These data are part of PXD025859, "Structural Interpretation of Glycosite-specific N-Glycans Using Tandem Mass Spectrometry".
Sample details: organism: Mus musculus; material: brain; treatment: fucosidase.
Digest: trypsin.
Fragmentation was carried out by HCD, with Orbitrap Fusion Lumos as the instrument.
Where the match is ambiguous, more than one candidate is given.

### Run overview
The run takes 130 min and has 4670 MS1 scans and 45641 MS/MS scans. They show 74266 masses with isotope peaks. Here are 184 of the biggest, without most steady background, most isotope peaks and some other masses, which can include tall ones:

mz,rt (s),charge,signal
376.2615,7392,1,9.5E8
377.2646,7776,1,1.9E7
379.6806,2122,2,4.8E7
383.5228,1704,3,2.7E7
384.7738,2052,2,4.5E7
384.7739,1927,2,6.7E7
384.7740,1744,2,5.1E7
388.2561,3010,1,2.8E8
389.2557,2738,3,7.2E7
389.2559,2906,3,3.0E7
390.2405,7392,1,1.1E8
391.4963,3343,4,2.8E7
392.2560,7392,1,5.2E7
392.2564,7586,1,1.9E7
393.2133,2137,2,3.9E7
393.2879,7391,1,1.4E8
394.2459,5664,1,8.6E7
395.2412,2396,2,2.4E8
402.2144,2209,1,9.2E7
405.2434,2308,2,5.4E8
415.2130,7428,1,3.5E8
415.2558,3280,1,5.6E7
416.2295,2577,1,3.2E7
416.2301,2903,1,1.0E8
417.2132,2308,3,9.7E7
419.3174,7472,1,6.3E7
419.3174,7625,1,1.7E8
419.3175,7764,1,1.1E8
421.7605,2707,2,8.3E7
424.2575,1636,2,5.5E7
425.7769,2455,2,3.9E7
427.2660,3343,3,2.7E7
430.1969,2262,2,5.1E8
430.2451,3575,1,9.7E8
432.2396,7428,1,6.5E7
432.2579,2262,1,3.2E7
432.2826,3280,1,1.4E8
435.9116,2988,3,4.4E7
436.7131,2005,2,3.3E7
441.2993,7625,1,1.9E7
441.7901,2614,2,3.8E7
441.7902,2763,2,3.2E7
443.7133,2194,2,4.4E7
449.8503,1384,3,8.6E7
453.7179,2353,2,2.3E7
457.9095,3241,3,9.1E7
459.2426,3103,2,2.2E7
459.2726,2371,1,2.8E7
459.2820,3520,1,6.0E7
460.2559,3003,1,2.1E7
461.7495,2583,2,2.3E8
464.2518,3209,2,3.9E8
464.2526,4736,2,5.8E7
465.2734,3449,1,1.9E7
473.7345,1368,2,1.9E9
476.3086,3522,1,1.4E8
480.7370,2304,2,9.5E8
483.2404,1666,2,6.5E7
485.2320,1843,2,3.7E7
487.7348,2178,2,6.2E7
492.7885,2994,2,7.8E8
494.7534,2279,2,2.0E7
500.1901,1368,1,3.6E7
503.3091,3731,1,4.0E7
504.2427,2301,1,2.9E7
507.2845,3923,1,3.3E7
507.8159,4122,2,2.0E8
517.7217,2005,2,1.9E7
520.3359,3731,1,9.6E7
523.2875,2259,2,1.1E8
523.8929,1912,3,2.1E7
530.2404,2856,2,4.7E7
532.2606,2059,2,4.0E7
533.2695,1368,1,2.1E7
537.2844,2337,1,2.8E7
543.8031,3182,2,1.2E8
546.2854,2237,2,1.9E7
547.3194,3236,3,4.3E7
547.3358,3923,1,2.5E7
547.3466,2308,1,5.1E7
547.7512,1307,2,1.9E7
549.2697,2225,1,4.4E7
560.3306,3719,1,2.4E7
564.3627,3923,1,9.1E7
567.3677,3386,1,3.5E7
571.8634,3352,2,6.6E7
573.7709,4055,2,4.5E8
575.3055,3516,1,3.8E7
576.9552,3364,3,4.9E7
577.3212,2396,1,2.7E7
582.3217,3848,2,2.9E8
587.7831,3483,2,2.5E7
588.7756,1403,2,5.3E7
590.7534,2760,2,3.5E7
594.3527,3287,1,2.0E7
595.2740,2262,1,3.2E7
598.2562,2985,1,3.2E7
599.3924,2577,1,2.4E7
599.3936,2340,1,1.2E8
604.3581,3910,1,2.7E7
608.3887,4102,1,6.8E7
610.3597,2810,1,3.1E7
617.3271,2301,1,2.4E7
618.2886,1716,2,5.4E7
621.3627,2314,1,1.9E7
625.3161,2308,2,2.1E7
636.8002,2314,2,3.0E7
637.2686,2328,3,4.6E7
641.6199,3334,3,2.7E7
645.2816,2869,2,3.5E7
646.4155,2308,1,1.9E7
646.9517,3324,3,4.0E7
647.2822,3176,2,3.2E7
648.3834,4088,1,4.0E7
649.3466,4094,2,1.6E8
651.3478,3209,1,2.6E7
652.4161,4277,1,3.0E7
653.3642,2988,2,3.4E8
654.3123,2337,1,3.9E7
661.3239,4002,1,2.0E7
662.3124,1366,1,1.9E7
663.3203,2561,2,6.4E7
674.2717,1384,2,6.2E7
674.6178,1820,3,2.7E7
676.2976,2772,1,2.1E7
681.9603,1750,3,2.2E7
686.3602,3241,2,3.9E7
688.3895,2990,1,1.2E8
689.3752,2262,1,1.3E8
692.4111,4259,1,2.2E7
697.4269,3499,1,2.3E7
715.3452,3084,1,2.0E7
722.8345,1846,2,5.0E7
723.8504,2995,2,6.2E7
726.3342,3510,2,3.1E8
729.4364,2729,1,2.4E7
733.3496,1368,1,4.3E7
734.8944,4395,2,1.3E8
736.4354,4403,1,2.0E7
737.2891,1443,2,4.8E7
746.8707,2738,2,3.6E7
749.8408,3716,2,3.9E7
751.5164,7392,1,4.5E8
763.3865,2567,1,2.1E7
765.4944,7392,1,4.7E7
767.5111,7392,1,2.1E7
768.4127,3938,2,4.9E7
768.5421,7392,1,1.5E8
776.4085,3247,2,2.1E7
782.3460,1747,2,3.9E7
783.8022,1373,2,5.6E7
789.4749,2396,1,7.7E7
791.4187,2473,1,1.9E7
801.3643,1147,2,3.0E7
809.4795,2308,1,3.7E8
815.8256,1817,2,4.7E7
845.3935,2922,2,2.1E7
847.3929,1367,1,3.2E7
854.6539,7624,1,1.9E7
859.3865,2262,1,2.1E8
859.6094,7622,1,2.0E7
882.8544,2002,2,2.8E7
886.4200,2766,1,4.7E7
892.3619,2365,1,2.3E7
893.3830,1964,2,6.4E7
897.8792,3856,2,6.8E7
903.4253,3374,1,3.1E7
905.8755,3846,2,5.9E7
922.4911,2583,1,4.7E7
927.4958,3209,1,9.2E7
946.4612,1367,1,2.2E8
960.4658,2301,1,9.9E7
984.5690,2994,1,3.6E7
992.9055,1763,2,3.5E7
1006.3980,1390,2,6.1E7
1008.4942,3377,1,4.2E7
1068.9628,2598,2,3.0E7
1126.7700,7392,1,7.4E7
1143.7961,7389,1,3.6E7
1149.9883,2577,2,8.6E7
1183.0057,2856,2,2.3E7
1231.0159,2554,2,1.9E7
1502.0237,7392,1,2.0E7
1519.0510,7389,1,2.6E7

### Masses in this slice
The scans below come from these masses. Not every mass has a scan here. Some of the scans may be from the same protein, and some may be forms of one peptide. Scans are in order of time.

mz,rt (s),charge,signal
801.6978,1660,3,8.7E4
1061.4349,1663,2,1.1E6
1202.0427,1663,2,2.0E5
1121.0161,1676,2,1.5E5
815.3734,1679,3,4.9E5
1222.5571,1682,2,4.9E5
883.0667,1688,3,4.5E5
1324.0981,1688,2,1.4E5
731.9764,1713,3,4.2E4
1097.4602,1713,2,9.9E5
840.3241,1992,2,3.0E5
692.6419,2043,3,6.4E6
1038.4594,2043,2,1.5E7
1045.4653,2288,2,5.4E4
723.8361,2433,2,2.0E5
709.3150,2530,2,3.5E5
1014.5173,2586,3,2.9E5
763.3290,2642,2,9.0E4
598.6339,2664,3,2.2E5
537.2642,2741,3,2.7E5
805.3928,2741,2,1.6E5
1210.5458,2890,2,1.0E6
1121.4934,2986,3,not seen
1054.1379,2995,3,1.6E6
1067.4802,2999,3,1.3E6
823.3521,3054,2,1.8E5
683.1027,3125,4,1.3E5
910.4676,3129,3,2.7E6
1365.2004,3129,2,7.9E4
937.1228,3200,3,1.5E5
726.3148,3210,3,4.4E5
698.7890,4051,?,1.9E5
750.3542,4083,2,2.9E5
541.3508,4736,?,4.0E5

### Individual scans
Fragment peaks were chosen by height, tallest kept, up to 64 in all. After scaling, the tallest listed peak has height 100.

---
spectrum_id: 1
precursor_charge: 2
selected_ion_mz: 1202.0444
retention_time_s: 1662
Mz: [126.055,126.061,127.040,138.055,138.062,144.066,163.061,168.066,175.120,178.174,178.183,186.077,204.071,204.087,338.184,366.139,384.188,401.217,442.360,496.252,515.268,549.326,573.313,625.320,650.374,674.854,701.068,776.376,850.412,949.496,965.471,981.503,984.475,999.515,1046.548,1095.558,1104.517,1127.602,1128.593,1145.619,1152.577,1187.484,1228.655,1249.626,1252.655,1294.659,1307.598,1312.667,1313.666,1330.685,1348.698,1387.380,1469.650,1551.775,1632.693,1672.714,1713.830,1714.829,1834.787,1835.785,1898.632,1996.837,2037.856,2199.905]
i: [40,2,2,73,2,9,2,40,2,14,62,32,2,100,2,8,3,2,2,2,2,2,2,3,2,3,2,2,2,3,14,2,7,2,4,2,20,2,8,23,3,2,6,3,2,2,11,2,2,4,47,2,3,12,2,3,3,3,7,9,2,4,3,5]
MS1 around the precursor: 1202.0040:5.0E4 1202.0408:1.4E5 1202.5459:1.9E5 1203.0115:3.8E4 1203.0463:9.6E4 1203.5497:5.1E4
Match: VPGN(+1257.45)QTSTTLK [fairly high, 90%]
Protein: Neural cell adhesion molecule L1 (L1cam, P11627)
Fragment matches:
549.326,y5
650.374,y6
949.496,y9
1046.548,y10
496.252,b5
999.515,b10
515.268,y10-NH3²⁺
981.503,b10-H2O
138.055,HexNAc fragment
144.066,HexNAc fragment
168.066,HexNAc-2H2O
186.077,HexNAc-H2O
204.087,HexNAc
366.139,HexHexNAc
573.313,Y0²⁺
674.854,Y1²⁺
1145.619,Y0
1348.698,Y1
1551.775,Y2
1713.830,Y3
1714.829,Y3 iso1

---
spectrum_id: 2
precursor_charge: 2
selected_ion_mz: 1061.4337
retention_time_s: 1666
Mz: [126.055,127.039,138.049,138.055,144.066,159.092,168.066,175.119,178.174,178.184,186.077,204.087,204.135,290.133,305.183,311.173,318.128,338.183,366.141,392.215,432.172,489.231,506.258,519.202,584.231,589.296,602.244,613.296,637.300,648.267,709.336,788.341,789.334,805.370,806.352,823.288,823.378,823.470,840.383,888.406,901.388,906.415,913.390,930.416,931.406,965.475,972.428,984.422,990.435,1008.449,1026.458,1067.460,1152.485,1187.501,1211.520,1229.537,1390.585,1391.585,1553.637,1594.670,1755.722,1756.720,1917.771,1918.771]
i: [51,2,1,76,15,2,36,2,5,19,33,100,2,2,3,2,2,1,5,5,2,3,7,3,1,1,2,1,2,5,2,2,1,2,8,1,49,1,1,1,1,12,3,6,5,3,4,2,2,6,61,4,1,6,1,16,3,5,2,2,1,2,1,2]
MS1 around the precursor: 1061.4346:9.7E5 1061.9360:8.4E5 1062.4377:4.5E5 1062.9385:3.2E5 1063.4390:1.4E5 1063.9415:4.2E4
Match: TSEN(+1298.48)SSAK [fairly high, 90%]
Protein: Testis-specific gene 13 protein (TSGA13, Q96PP4, Homo sapiens)
Fragment matches:
305.183,y3
392.215,y4
506.258,y5
318.128,b3
432.172,b4
519.202,b5
489.231,y5-NH3
290.133,a3
138.055,HexNAc fragment
144.066,HexNAc fragment
168.066,HexNAc-2H2O
186.077,HexNAc-H2O
204.087,HexNAc
366.141,HexHexNAc
823.378,Y0
1026.458,Y1
1229.537,Y2
1391.585,Y3
1553.637,Y4

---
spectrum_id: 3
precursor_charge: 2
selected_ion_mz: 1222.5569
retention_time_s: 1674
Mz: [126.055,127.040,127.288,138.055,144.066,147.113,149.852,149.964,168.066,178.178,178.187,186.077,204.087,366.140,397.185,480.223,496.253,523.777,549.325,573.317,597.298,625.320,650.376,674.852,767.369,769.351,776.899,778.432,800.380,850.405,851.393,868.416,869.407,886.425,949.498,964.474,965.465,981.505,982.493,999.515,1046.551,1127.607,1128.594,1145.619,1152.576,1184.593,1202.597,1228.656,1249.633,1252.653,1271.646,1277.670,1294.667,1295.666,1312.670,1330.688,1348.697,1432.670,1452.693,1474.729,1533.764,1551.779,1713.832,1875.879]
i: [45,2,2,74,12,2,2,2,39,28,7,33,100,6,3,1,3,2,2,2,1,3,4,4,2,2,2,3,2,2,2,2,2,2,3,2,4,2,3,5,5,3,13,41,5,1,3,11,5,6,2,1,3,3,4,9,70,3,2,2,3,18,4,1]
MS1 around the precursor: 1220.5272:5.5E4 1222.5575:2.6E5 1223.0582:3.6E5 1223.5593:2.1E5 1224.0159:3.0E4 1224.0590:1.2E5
Match: VPGN(+1298.48)QTSTTLK [fairly high, 90%]
Protein: Neural cell adhesion molecule L1 (L1cam, P11627)
Fragment matches:
147.113,y1
549.325,y5
650.376,y6
778.432,y7
949.498,y9
1046.551,y10
523.777,y10²⁺
496.253,b5
597.298,b6
886.425,b9
999.515,b10
767.369,b8-H2O
868.416,b9-H2O
869.407,b9-NH3
981.505,b10-H2O
982.493,b10-NH3
138.055,HexNAc fragment
144.066,HexNAc fragment
168.066,HexNAc-2H2O
186.077,HexNAc-H2O
204.087,HexNAc
366.140,HexHexNAc
573.317,Y0²⁺
674.852,Y1²⁺
1145.619,Y0
1348.697,Y1
1551.779,Y2
1713.832,Y3
1875.879,Y4
397.185,int PGNQ

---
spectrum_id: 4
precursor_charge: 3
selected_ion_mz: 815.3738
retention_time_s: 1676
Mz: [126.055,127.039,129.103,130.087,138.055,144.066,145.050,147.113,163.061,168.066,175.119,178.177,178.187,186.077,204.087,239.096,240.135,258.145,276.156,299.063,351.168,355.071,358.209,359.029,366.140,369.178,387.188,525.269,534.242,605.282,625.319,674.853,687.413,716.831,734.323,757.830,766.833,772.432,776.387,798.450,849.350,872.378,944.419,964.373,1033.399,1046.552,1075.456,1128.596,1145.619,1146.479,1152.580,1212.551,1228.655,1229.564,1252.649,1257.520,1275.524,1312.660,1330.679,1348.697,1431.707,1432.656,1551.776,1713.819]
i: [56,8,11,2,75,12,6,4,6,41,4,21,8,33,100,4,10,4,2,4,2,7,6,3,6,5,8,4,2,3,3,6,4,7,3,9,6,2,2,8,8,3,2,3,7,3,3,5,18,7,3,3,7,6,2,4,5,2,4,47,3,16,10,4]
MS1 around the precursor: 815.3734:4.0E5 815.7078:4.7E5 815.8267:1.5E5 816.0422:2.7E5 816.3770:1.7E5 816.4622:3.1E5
Match: VPGN(+1298.48)QTSTTLK [fairly high, 90%]
Protein: Neural cell adhesion molecule L1 (L1cam, P11627)
Fragment matches:
147.113,y1
1046.552,y10
129.103,y1-H2O
130.087,y1-NH3
351.168,b4-NH3
138.055,HexNAc fragment
144.066,HexNAc fragment
168.066,HexNAc-2H2O
186.077,HexNAc-H2O
204.087,HexNAc
366.140,HexHexNAc
674.853,Y1²⁺
776.387,Y2²⁺
1145.619,Y0
1348.697,Y1
1551.776,Y2
1713.819,Y3

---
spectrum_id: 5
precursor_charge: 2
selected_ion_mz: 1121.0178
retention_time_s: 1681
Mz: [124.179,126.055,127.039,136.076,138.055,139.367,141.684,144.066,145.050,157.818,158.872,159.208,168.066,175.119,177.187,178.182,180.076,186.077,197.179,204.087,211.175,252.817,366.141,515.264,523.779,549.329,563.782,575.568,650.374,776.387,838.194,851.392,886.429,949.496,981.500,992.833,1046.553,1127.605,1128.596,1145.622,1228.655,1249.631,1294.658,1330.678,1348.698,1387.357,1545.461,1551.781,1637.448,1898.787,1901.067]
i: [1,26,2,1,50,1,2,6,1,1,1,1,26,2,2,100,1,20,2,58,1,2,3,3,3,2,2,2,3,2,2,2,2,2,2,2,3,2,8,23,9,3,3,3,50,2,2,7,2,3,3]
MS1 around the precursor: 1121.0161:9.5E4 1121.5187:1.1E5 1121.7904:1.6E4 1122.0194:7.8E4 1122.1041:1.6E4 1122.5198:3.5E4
Match: VPGNQTSTTLK plus an N-glycan near 1095 Da; its composition is open [fairly high, 90%]
Protein: Neural cell adhesion molecule L1 (L1cam, P11627)
Fragment matches:
549.329,y5
650.374,y6
949.496,y9
1046.553,y10
523.779,y10²⁺
886.429,b9
515.264,y10-NH3²⁺
981.500,b10-H2O
138.055,HexNAc fragment
144.066,HexNAc fragment
168.066,HexNAc-2H2O
186.077,HexNAc-H2O
204.087,HexNAc
366.141,HexHexNAc
776.387,Y2²⁺
1145.622,Y0
1348.698,Y1
1551.781,Y2

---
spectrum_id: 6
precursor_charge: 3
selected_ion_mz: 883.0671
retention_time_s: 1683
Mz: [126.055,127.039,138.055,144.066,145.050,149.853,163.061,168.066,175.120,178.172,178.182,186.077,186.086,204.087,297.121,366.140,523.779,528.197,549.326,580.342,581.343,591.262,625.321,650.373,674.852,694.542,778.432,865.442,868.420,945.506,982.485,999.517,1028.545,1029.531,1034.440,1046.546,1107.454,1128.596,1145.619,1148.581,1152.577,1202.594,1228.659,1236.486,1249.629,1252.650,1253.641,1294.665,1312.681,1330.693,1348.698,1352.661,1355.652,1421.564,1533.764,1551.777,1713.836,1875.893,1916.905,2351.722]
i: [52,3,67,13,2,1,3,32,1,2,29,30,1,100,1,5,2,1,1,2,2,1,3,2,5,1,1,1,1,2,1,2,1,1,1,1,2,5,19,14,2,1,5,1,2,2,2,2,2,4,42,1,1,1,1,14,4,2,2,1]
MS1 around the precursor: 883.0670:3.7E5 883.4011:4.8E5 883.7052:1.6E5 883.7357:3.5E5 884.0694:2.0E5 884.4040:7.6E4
Match: VPGN(+1501.56)QTSTTLK [fairly high, 90%]
Protein: Neural cell adhesion molecule L1 (L1cam, P11627)
Fragment matches:
549.326,y5
650.373,y6
778.432,y7
1046.546,y10
523.779,y10²⁺
999.517,b10
1028.545,y10-H2O
1029.531,y10-NH3
868.420,b9-H2O
982.485,b10-NH3
138.055,HexNAc fragment
144.066,HexNAc fragment
168.066,HexNAc-2H2O
186.077,HexNAc-H2O
204.087,HexNAc
366.140,HexHexNAc
528.197,Hex2HexNAc
674.852,Y1²⁺
1145.619,Y0
1348.698,Y1
1551.777,Y2
1713.836,Y3
1875.893,Y4

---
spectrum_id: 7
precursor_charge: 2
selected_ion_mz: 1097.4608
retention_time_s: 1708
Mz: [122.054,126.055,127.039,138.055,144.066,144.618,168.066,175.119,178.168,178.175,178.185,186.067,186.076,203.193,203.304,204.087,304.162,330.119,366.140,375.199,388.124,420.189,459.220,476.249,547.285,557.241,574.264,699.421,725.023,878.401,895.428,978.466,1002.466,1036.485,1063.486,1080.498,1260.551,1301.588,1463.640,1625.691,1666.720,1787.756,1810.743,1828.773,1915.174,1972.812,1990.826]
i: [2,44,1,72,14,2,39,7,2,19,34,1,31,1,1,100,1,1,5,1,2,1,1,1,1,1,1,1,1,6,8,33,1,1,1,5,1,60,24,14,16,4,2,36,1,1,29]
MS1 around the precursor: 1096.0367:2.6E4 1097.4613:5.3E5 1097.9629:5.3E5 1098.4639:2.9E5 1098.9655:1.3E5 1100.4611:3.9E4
Match: SFN(+1298.48)ATAER [fairly high, 90%]
Protein: Neural cell adhesion molecule 2 (Ncam2, O35136)
Fragment matches:
175.119,y1
304.162,y2
375.199,y3
476.249,y4
547.285,y5
420.189,b4
459.220,y4-NH3
574.264,b6-H2O
138.055,HexNAc fragment
144.066,HexNAc fragment
168.066,HexNAc-2H2O
186.076,HexNAc-H2O
204.087,HexNAc
366.140,HexHexNAc
895.428,Y0
1301.588,Y2
1463.640,Y3
1625.691,Y4
1787.756,Y5

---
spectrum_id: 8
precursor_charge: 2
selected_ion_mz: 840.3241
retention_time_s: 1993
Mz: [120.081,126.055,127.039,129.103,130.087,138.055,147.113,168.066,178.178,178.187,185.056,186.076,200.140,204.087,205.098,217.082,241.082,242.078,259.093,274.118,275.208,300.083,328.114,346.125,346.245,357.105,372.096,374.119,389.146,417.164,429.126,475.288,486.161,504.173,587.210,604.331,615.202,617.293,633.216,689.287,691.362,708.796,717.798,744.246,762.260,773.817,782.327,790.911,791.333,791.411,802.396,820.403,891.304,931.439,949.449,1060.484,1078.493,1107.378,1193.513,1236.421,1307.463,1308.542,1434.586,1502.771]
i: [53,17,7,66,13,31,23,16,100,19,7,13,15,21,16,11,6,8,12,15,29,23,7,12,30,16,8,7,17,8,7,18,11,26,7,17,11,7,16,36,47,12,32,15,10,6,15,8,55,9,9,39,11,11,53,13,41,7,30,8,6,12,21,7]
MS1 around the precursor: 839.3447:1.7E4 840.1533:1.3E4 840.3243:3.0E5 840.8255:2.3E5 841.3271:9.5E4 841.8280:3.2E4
Match: FGS(+79.97)DDEEESEEAKK [high, 99%]
Protein: Elongation factor 1-beta (Eef1b, O70251)
Fragment matches:
147.113,y1
275.208,y2
346.245,y3
475.288,y4
604.331,y5
691.362,y6
820.403,y7
949.449,y8
1078.493,y9
1193.513,y10
1308.542,y11
205.098,b2
372.096,b3
129.103,y1-H2O
130.087,y1-NH3
802.396,y7-H2O
931.439,y8-H2O
1060.484,y9-H2O
689.287,y12-H3PO4²⁺
1434.586,y13-H3PO4
717.798,y13-H3PO4²⁺
274.118,b3-H3PO4
389.146,b4-H3PO4
504.173,b5-H3PO4
633.216,b6-H3PO4
762.260,b7-H3PO4
891.304,b8-H3PO4
1107.378,b10-H3PO4
1236.421,b11-H3PO4
1307.463,b12-H3PO4
791.333,p-H3PO4²⁺
200.140,int AK
217.082,int ES
241.082,int EE-H2O
259.093,int EE
328.114,int EES-H2O
346.125,int EES
374.119,int DEE
417.164,int SEEA
120.081,imm(F)

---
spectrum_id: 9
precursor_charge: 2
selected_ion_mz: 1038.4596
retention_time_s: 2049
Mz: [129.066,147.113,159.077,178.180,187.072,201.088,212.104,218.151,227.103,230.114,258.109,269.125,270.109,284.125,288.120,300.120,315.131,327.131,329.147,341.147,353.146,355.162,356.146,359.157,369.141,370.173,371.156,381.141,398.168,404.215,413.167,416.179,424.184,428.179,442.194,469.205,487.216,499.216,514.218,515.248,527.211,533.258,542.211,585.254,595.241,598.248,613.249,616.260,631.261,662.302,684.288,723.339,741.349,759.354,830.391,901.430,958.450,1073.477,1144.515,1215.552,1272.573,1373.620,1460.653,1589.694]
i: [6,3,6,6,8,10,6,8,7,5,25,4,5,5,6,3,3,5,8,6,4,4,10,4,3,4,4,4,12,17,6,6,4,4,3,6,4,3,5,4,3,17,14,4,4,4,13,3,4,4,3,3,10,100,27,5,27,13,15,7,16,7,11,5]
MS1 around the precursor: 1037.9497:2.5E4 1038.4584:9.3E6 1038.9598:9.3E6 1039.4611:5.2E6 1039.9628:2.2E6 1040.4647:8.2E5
Match: AGEASAESTGAADGAAPEEGEAK [high, 99%]
Protein: Brain acid soluble protein 1 (Basp1, Q91XV3)
Fragment matches:
147.113,y1
218.151,y2
404.215,y4
533.258,y5
662.302,y6
759.354,y7
830.391,y8
901.430,y9
958.450,y10
1073.477,y11
1144.515,y12
1215.552,y13
1272.573,y14
1373.620,y15
1460.653,y16
1589.694,y17
129.066,b2
258.109,b3
329.147,b4
416.179,b5
487.216,b6
616.260,b7
515.248,y5-H2O
741.349,y7-H2O
398.168,b5-H2O
469.205,b6-H2O
598.248,b7-H2O
230.114,a3
159.077,int AS
187.072,int GE
201.088,int EA
227.103,int PE
270.109,int EAS-H2O
288.120,int EAS
315.131,int GAAD
356.146,int PEE
359.157,int EASA
413.167,int PEEG
542.211,int PEEGE
613.249,int PEEGEA

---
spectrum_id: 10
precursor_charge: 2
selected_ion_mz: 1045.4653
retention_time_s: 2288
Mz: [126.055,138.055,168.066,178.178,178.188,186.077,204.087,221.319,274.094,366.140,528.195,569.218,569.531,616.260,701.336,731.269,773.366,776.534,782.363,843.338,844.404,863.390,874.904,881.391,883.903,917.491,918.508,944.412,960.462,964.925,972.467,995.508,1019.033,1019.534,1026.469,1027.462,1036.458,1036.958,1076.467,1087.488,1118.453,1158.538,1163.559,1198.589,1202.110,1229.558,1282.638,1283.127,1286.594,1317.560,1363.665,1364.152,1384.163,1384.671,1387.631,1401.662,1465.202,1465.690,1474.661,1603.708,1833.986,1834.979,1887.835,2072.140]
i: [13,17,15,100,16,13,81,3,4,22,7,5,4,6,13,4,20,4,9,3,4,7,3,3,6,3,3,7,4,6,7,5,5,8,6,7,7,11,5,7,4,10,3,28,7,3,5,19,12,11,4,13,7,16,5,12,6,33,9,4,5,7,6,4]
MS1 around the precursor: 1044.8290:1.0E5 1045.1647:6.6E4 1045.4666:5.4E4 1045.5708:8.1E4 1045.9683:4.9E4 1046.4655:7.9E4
Match: AGEASAESTGAADGAAPE(+14.02)EGEAK [very low, 30%] or AGEASAESTGAADGAAPEE(+14.02)GEAK [very low, 30%] or AGEASAESTGAADGAAPEEGE(+14.02)AK [very low, 30%]
Localization is not certain.
Protein: Brain acid soluble protein 1 (Basp1, Q91XV3)
Fragment matches, assuming the first:
773.366,y7
844.404,y8
972.467,y10
1087.488,y11
1158.538,y12
1229.558,y13
1286.594,y14
1387.631,y15
1474.661,y16
1603.708,y17
881.391,y19²⁺
616.260,b7
1118.453,b13
1317.560,b16
843.338,b10-H2O
1036.458,p-H2O²⁺
1036.958,p-NH3²⁺

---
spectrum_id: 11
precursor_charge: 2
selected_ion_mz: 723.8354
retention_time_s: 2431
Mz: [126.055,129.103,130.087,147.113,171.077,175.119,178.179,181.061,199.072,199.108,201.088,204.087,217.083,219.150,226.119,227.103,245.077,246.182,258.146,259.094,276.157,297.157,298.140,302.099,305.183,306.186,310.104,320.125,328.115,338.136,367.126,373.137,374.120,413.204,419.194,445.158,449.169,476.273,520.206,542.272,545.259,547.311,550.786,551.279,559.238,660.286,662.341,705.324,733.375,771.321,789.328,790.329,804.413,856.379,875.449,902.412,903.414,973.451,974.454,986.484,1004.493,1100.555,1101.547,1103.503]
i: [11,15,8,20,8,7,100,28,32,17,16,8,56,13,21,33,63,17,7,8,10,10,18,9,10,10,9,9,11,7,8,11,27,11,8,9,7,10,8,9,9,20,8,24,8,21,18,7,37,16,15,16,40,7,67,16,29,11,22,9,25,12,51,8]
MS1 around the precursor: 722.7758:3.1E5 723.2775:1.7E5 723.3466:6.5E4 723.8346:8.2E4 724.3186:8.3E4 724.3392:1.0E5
Match: ESEPQ(+0.98)AAADATEVK [high, 99%]
Protein: Brain acid soluble protein 1 (Basp1, Q91XV3)
Fragment matches:
147.113,y1
246.182,y2
476.273,y4
547.311,y5
662.341,y6
733.375,y7
804.413,y8
875.449,y9
1004.493,y10
1101.547,y11
551.279,y11²⁺
217.083,b2
129.103,y1-H2O
130.087,y1-NH3
986.484,y10-H2O
542.272,y11-H2O²⁺
199.072,b2-H2O
328.115,b3-H2O
298.140,int PQ(+0.98)A

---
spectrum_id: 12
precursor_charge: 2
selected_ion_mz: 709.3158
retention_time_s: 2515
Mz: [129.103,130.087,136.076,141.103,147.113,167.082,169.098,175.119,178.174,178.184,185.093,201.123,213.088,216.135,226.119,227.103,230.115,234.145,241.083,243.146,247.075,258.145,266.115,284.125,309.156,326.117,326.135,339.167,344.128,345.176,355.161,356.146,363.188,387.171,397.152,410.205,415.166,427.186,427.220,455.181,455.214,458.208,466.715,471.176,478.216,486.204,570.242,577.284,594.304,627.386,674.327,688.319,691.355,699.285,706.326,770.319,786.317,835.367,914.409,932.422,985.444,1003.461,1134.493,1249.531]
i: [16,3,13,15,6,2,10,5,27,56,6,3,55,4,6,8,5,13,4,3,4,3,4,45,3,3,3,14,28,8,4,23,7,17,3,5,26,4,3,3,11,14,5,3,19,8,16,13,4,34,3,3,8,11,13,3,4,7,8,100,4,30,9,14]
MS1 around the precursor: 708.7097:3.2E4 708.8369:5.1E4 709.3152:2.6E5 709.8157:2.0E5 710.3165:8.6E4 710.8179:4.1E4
Match: APDMAPEEVDESK [high, 99%]
Protein: Neurabin-2 (Ppp1r9b, Q6R891)
Fragment matches:
147.113,y1
234.145,y2
363.188,y3
478.216,y4
577.284,y5
706.326,y6
835.367,y7
932.422,y8
466.715,y8²⁺
1003.461,y9
1134.493,y10
1249.531,y11
169.098,b2
284.125,b3
415.166,b4
486.204,b5
129.103,y1-H2O
130.087,y1-NH3
216.135,y2-H2O
345.176,y3-H2O
688.319,y6-H2O
914.409,y8-H2O
985.444,y9-H2O
266.115,b3-H2O
397.152,b4-H2O
141.103,a2
387.171,a4
458.208,a5
185.093,int PD-CO
213.088,int PD
227.103,int PE
247.075,int DM
344.128,int PDM
356.146,int PEE
427.186,int APEE
455.214,int PEEV
570.242,int PEEVD
699.285,int PEEVDE

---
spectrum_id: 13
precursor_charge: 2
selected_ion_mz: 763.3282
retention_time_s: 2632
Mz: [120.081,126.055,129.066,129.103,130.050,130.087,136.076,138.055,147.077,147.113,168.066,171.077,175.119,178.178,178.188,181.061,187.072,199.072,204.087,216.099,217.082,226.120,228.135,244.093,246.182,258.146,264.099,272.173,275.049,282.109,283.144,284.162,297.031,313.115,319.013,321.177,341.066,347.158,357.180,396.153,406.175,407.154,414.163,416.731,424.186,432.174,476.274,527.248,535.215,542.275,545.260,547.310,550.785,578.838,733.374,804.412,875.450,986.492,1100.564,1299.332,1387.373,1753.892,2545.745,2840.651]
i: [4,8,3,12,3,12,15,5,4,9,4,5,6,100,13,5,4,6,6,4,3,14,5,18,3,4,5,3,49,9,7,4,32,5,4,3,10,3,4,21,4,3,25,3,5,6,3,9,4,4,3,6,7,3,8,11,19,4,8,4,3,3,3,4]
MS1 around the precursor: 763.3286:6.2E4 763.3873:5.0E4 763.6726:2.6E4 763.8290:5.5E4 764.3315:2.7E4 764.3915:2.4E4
Relative to scan 11, the neutral mass is about 78.99 Da heavier. Recurring here: that scan's y1, y2, y4, y5, y7, y8 and y9.
Match: ES(+79.97)EPQAAADATEVK [high, 99%]
Protein: Brain acid soluble protein 1 (Basp1, Q91XV3)
Fragment matches:
147.113,y1
246.182,y2
476.274,y4
547.310,y5
733.374,y7
804.412,y8
875.450,y9
1100.564,y11
550.785,y11²⁺
129.103,y1-H2O
130.087,y1-NH3
542.275,y11-NH3²⁺
199.072,b2-H3PO4

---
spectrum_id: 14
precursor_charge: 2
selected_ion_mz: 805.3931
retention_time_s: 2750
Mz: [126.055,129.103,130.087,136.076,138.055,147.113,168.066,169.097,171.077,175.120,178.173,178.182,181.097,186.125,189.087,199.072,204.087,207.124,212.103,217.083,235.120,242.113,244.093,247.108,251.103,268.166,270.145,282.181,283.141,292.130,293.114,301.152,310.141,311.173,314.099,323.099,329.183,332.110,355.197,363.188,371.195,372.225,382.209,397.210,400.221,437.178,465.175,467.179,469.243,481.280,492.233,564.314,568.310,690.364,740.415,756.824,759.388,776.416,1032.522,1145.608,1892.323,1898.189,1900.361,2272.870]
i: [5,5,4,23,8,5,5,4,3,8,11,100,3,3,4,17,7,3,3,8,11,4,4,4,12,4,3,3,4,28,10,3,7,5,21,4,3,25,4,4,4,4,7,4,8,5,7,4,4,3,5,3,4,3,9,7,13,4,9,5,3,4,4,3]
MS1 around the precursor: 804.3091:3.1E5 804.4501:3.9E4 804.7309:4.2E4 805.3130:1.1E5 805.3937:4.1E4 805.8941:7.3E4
Match: DDPHLSSVPAVESEK [fairly high, 90%]
Protein: Spliceosome-associated protein CWC27 homolog (Cwc27, Q3TKY6)
Fragment matches:
147.113,y1
363.188,y3
492.233,y4
759.388,y7
1032.522,y10
1145.608,y11
690.364,y13²⁺
465.175,b4
129.103,y1-H2O
130.087,y1-NH3
371.195,y7-H2O²⁺
437.178,a4

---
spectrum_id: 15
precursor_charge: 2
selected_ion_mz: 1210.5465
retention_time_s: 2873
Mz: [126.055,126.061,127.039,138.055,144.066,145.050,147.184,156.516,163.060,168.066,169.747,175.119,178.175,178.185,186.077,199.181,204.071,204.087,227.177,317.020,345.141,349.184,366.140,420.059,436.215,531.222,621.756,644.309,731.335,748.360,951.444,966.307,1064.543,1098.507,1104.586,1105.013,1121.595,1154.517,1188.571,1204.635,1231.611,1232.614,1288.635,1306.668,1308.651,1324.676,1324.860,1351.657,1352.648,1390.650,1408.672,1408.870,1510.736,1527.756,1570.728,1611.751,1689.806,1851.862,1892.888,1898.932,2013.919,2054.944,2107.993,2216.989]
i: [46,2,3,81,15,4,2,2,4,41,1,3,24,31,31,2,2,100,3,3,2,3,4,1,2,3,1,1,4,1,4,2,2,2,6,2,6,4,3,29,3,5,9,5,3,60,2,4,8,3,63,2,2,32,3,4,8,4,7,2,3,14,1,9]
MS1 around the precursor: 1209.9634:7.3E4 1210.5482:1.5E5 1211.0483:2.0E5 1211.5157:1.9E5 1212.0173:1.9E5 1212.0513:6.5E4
Match: LLFPTN(+1298.48)SSSR [fairly high, 90%]
Protein: Neural cell adhesion molecule L1 (L1cam, P11627)
Fragment matches:
175.119,y1
349.184,y3
436.215,y4
748.360,y7
227.177,b2
731.335,y7-NH3
199.181,a2
138.055,HexNAc fragment
144.066,HexNAc fragment
168.066,HexNAc-2H2O
186.077,HexNAc-H2O
204.087,HexNAc
366.140,HexHexNAc
1121.595,Y0
1324.676,Y1
1527.756,Y2
1689.806,Y3
1851.862,Y4
2013.919,Y5

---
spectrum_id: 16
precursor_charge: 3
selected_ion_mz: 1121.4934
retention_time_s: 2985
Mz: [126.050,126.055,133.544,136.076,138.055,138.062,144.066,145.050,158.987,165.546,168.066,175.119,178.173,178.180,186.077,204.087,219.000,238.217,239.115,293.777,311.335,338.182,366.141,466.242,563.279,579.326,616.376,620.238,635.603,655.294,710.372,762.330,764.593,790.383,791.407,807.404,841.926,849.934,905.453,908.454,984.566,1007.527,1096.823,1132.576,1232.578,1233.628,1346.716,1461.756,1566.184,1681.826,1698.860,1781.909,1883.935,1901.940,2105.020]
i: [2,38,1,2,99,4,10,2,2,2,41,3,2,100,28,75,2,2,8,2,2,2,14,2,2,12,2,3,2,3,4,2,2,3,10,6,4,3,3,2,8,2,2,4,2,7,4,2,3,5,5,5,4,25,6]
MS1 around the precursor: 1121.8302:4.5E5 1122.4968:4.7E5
Match: THN(+1663.61)LTNLNPDLQYR [fairly high, 90%]
Protein: Neural cell adhesion molecule L1 (L1cam, P11627)
Fragment matches:
175.119,y1
338.182,y2
579.326,y4
791.407,y6
905.453,y7
1132.576,y9
1346.716,y11
239.115,b2
466.242,b4
908.454,b8
1233.628,b11
138.055,HexNAc fragment
144.066,HexNAc fragment
168.066,HexNAc-2H2O
186.077,HexNAc-H2O
204.087,HexNAc
366.141,HexHexNAc
849.934,Y0²⁺
1698.860,Y0
1901.940,Y1
2105.020,Y2
136.076,imm(Y)

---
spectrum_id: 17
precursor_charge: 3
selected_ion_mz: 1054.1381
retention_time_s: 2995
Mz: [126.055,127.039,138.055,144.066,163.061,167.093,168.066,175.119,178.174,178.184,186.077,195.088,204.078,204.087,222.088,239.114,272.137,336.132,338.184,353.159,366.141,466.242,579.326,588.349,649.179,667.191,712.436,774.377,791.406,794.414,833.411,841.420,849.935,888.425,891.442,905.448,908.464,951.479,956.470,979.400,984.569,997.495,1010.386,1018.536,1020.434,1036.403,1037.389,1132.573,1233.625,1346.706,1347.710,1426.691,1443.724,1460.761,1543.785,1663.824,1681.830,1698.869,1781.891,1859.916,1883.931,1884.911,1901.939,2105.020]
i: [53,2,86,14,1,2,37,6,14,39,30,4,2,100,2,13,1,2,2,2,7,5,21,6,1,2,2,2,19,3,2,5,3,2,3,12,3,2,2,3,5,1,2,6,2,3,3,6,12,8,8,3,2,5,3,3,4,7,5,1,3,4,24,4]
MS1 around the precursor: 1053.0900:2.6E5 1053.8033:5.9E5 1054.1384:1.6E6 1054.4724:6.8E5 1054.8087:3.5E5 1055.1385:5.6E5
Match: THN(+1460.53)LTNLNPDLQYR with an M+1 precursor [fairly high, 90%]
Protein: Neural cell adhesion molecule L1 (L1cam, P11627)
Fragment matches:
175.119,y1
338.184,y2
579.326,y4
791.406,y6
905.448,y7
1018.536,y8
1132.573,y9
1346.706,y11
1460.761,y12
239.114,b2
353.159,b3
466.242,b4
794.414,b7
908.464,b8
1233.625,b11
774.377,y6-NH3
888.425,y7-NH3
1443.724,y12-NH3
336.132,b3-NH3
891.442,b8-NH3
138.055,HexNAc fragment
144.066,HexNAc fragment
168.066,HexNAc-2H2O
186.077,HexNAc-H2O
204.087,HexNAc
366.141,HexHexNAc
849.935,Y0²⁺
951.479,Y1²⁺
1698.869,Y0
1901.939,Y1
2105.020,Y2
1347.710,y11 iso1

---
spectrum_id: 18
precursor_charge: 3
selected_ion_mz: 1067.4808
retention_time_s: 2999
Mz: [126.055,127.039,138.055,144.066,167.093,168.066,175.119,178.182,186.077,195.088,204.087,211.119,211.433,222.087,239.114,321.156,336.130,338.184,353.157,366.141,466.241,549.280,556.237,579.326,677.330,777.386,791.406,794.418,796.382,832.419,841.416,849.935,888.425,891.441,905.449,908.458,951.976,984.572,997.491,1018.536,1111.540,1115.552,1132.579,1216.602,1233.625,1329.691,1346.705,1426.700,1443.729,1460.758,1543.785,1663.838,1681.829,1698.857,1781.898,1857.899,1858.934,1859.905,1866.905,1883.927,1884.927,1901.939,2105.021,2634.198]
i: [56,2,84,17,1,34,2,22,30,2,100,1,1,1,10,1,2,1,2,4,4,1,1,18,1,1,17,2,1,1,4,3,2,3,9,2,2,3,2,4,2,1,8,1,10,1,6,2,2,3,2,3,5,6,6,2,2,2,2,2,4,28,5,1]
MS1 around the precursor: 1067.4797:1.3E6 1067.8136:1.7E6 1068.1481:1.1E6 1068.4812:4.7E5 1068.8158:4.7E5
Match: THN(+1501.56)LTNLNPDLQYR [fairly high, 90%]
Protein: Neural cell adhesion molecule L1 (L1cam, P11627)
Fragment matches:
175.119,y1
338.184,y2
579.326,y4
791.406,y6
905.449,y7
1018.536,y8
1132.579,y9
1346.705,y11
1460.758,y12
239.114,b2
353.157,b3
466.241,b4
794.418,b7
908.458,b8
1233.625,b11
321.156,y2-NH3
677.330,y5-NH3
888.425,y7-NH3
1115.552,y9-NH3
1329.691,y11-NH3
1443.729,y12-NH3
336.130,b3-NH3
549.280,b5-H2O
777.386,b7-NH3
891.441,b8-NH3
1216.602,b11-NH3
211.119,a2
138.055,HexNAc fragment
144.066,HexNAc fragment
168.066,HexNAc-2H2O
186.077,HexNAc-H2O
204.087,HexNAc
366.141,HexHexNAc
849.935,Y0²⁺
1698.857,Y0
1901.939,Y1
2105.021,Y2

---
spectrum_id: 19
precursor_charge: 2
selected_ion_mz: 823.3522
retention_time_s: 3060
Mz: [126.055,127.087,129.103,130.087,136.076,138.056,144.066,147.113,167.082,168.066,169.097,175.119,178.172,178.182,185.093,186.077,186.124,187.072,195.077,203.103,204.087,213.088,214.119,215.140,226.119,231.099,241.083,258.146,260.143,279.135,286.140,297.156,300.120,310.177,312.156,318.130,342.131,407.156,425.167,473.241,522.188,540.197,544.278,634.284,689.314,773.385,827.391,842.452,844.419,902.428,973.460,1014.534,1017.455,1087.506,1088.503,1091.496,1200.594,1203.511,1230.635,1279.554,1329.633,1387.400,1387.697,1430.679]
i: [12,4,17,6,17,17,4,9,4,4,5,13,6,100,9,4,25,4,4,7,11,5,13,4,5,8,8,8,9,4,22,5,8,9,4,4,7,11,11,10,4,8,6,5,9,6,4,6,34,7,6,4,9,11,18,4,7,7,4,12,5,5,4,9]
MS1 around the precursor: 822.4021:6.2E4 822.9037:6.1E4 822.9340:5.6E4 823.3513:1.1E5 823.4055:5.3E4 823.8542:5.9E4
Match: (-17.03)-QETTDADETQAYYK [high, 99%]
Protein: Ermin (Ermn, Q5EBJ4)
Fragment matches:
147.113,y1
310.177,y2
473.241,y3
544.278,y4
773.385,y6
902.428,y7
1017.455,y8
1088.503,y9
1203.511,y10
241.083,b2
342.131,b3
129.103,y1-H2O
130.087,y1-NH3
425.167,b4-H2O
540.197,b5-H2O
213.088,a2
300.120,int TTD-H2O
318.130,int TTD
136.076,imm(Y)
Further peaks fit a co-eluting peptide: NVTELNEPLSNEER (2+), giving y1 175.119, b2 214.119, y5 634.284, y7 844.419, y8 973.460, y9 1087.506, y10 1200.594, y11 1329.633, y12 1430.679

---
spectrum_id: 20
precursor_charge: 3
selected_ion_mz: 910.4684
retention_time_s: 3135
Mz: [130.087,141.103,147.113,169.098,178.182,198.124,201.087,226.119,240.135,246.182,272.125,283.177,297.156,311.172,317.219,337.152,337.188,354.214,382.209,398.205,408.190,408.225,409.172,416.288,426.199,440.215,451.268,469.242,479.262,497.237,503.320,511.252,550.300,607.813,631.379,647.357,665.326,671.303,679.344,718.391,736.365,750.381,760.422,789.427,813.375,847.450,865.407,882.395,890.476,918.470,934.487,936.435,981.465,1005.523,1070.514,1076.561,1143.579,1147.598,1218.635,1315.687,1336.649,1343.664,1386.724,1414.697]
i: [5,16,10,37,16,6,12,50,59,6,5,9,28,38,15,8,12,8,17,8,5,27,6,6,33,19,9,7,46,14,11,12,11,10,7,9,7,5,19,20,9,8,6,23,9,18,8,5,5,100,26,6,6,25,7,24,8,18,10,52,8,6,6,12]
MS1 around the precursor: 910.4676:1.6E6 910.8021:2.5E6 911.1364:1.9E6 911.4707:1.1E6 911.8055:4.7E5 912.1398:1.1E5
Match: APAPAAPAAAEPQAEAPAAAASSEQSVAVK [high, 99%]
Protein: Brain acid soluble protein 1 (Basp1, Q91XV3)
Fragment matches:
147.113,y1
246.182,y2
317.219,y3
416.288,y4
503.320,y5
631.379,y6
760.422,y7
847.450,y8
934.487,y9
1005.523,y10
1076.561,y11
1147.598,y12
1218.635,y13
1315.687,y14
1386.724,y15
169.098,b2
240.135,b3
337.188,b4
408.225,b5
479.262,b6
647.357,b8
718.391,b9
789.427,b10
918.470,b11
1143.579,b13
1343.664,b15
1414.697,b16
130.087,y1-NH3
141.103,a2
451.268,a6
890.476,a11
198.124,int PQ-CO
201.087,int AE
226.119,int PQ
272.125,int AAE
297.156,int PQA
311.172,int APAA
382.209,int PAAAA
426.199,int AEPQ
440.215,int PAAAE
469.242,int PAAAAS
497.237,int PQAEA

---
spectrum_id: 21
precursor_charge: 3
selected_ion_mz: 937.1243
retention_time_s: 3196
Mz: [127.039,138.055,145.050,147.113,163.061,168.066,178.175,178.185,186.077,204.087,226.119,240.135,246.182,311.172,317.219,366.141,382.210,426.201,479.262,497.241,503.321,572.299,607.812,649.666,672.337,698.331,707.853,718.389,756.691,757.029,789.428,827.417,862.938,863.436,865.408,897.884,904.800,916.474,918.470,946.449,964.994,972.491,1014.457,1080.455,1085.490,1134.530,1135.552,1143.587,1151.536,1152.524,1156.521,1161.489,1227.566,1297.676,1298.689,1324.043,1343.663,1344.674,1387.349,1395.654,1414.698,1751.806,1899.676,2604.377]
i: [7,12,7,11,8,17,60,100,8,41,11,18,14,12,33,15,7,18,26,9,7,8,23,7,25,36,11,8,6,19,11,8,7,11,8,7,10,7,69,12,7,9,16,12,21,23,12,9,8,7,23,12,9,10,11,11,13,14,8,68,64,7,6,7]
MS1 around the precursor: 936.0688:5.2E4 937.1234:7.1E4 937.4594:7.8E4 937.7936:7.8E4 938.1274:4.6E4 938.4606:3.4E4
Against scan 20, this peptide measures about 79.97 Da heavier. Recurring here: that scan's b11, b13, b15, b16, y1, y2, y3 and y5. Moved by the same mass: scan 20's y9 to 1014.457, y10 to 1085.490, y11 to 1156.521, y12 to 1227.566, y14 to 1395.654.
Match: APAPAAPAAAEPQAEAPAAAASS(+79.97)EQSVAVK [medium, 65%] or APAPAAPAAAEPQAEAPAAAAS(+79.97)SEQSVAVK [very low, 25%]
Localization is not certain.
Protein: Brain acid soluble protein 1 (Basp1, Q91XV3)
Fragment matches, assuming the first:
147.113,y1
246.182,y2
317.219,y3
503.321,y5
1014.457,y9
1085.490,y10
1156.521,y11
1227.566,y12
1395.654,y14
698.331,y14²⁺
946.449,y19²⁺
240.135,b3
479.262,b6
718.389,b9
789.428,b10
918.470,b11
1143.587,b13
1343.663,b15
1414.698,b16
916.474,y9-H3PO4
1297.676,y14-H3PO4
226.119,int PQ
311.172,int APAA
382.210,int PAAAA
426.201,int AEPQ
1298.689,y14-H3PO4 iso1
1344.674,b15 iso1

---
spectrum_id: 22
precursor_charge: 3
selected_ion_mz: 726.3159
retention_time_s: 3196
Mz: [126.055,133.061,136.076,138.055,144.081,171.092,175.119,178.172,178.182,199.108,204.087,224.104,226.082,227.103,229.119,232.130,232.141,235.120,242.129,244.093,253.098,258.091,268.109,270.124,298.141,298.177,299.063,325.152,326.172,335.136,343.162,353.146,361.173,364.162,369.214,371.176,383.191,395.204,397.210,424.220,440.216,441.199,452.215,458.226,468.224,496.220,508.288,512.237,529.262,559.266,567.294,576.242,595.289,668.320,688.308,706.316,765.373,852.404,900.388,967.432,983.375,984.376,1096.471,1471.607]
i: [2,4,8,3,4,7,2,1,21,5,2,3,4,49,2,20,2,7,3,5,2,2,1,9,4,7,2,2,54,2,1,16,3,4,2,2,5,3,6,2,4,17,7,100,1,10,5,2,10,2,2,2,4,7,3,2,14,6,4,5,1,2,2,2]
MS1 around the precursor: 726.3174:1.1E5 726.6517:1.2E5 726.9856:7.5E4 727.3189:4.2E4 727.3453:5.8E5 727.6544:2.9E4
Match: ENVPHEPDYEDSPC(+57.02)LYGR [high, 99%]
Protein: Phosphatase and actin regulator 1 (Phactr1, Q2M3X8)
Fragment matches:
175.119,y1
232.141,y2
395.204,y3
508.288,y4
668.320,y5
765.373,y6
383.191,y6²⁺
852.404,y7
967.432,y8
1096.471,y9
1471.607,y12
244.093,b2
343.162,b3
440.216,b4
706.316,b6
226.082,b2-H2O
325.152,b3-H2O
559.266,b5-H2O
688.308,b6-H2O
900.388,b8-H2O
136.076,imm(Y)

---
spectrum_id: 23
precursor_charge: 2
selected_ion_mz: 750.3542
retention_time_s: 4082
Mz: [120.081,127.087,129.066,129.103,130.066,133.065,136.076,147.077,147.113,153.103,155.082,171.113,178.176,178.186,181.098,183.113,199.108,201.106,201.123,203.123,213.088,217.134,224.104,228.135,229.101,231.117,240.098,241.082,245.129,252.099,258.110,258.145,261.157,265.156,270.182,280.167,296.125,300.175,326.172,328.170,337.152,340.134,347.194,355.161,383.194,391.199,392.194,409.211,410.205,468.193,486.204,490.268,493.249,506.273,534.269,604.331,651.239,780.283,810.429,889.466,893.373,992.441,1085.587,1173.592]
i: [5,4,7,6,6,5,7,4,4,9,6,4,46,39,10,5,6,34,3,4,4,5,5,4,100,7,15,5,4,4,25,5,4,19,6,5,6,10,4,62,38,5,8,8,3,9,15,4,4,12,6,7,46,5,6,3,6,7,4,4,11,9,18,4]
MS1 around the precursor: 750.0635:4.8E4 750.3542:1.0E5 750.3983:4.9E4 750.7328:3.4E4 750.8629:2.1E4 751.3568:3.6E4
Match: (-17.03)-QVPTVVIEC(+57.02)DDNK [fairly high, 90%]
Protein: Phosphatase and actin regulator 1 (Phactr1, Q2M3X8)
Fragment matches:
147.113,y1
261.157,y2
651.239,y5
780.283,y6
893.373,y7
992.441,y8
409.211,b4
129.103,y1-H2O
391.199,b4-H2O
490.268,b5-H2O
183.113,a2
280.167,a3

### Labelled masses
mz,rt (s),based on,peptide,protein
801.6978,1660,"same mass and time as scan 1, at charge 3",VPGN(+1257.45)QTSTTLK,L1cam
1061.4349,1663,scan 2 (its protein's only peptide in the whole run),TSEN(+1298.48)SSAK,TSGA13 (rests on one peptide)
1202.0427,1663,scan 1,VPGN(+1257.45)QTSTTLK,L1cam
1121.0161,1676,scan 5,"VPGNQTSTTLK with an N-glycan of about 1095 Da, composition not settled",L1cam
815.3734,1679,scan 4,VPGN(+1298.48)QTSTTLK,L1cam
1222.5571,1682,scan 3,VPGN(+1298.48)QTSTTLK,L1cam
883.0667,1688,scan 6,VPGN(+1501.56)QTSTTLK,L1cam
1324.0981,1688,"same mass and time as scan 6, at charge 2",VPGN(+1501.56)QTSTTLK,L1cam
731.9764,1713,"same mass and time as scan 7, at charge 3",SFN(+1298.48)ATAER,Ncam2
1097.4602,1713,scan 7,SFN(+1298.48)ATAER,Ncam2
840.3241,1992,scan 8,FGS(+79.97)DDEEESEEAKK,Eef1b
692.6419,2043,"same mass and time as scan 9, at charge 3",AGEASAESTGAADGAAPEEGEAK,Basp1
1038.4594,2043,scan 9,AGEASAESTGAADGAAPEEGEAK,Basp1
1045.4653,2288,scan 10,AGEASAESTGAADGAAPE(+14.02)EGEAK (site uncertain),Basp1
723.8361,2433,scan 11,ESEPQ(+0.98)AAADATEVK,Basp1
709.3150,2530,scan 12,APDMAPEEVDESK,Ppp1r9b
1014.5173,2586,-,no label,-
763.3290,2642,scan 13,ES(+79.97)EPQAAADATEVK,Basp1
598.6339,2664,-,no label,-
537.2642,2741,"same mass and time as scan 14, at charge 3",DDPHLSSVPAVESEK,Cwc27
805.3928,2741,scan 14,DDPHLSSVPAVESEK,Cwc27
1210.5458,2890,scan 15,LLFPTN(+1298.48)SSSR,L1cam
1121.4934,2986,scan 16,THN(+1663.61)LTNLNPDLQYR,L1cam
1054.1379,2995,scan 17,THN(+1460.53)LTNLNPDLQYR with an M+1 precursor,L1cam
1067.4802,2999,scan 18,THN(+1501.56)LTNLNPDLQYR,L1cam
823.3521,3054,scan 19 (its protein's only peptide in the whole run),(-17.03)-QETTDADETQAYYK,Ermn (rests on one peptide)
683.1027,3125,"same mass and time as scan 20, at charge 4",APAPAAPAAAEPQAEAPAAAASSEQSVAVK,Basp1
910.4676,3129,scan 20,APAPAAPAAAEPQAEAPAAAASSEQSVAVK,Basp1
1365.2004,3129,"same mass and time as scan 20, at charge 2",APAPAAPAAAEPQAEAPAAAASSEQSVAVK,Basp1
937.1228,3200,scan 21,APAPAAPAAAEPQAEAPAAAASS(+79.97)EQSVAVK (site uncertain),Basp1
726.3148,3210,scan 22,ENVPHEPDYEDSPC(+57.02)LYGR,Phactr1
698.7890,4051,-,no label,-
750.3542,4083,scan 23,(-17.03)-QVPTVVIEC(+57.02)DDNK,Phactr1
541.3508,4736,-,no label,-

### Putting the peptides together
- Scans 1, 3, 4, 5, 6, 15, 16, 17 and 18: 3 peptides of Neural cell adhesion molecule L1 (L1cam, P11627). These scans cover residues 241-250, 667-677 and 976-989 of its 1260 residues.
- Scans 9, 10, 11, 13, 20 and 21: 3 peptides of Brain acid soluble protein 1 (Basp1, Q91XV3). These scans cover residues 39-52, 124-146 and 196-225 of its 226 residues.
- Scans 22 and 23: 2 peptides of Phosphatase and actin regulator 1 (Phactr1, Q2M3X8). These scans cover residues 364-394 of its 580 residues.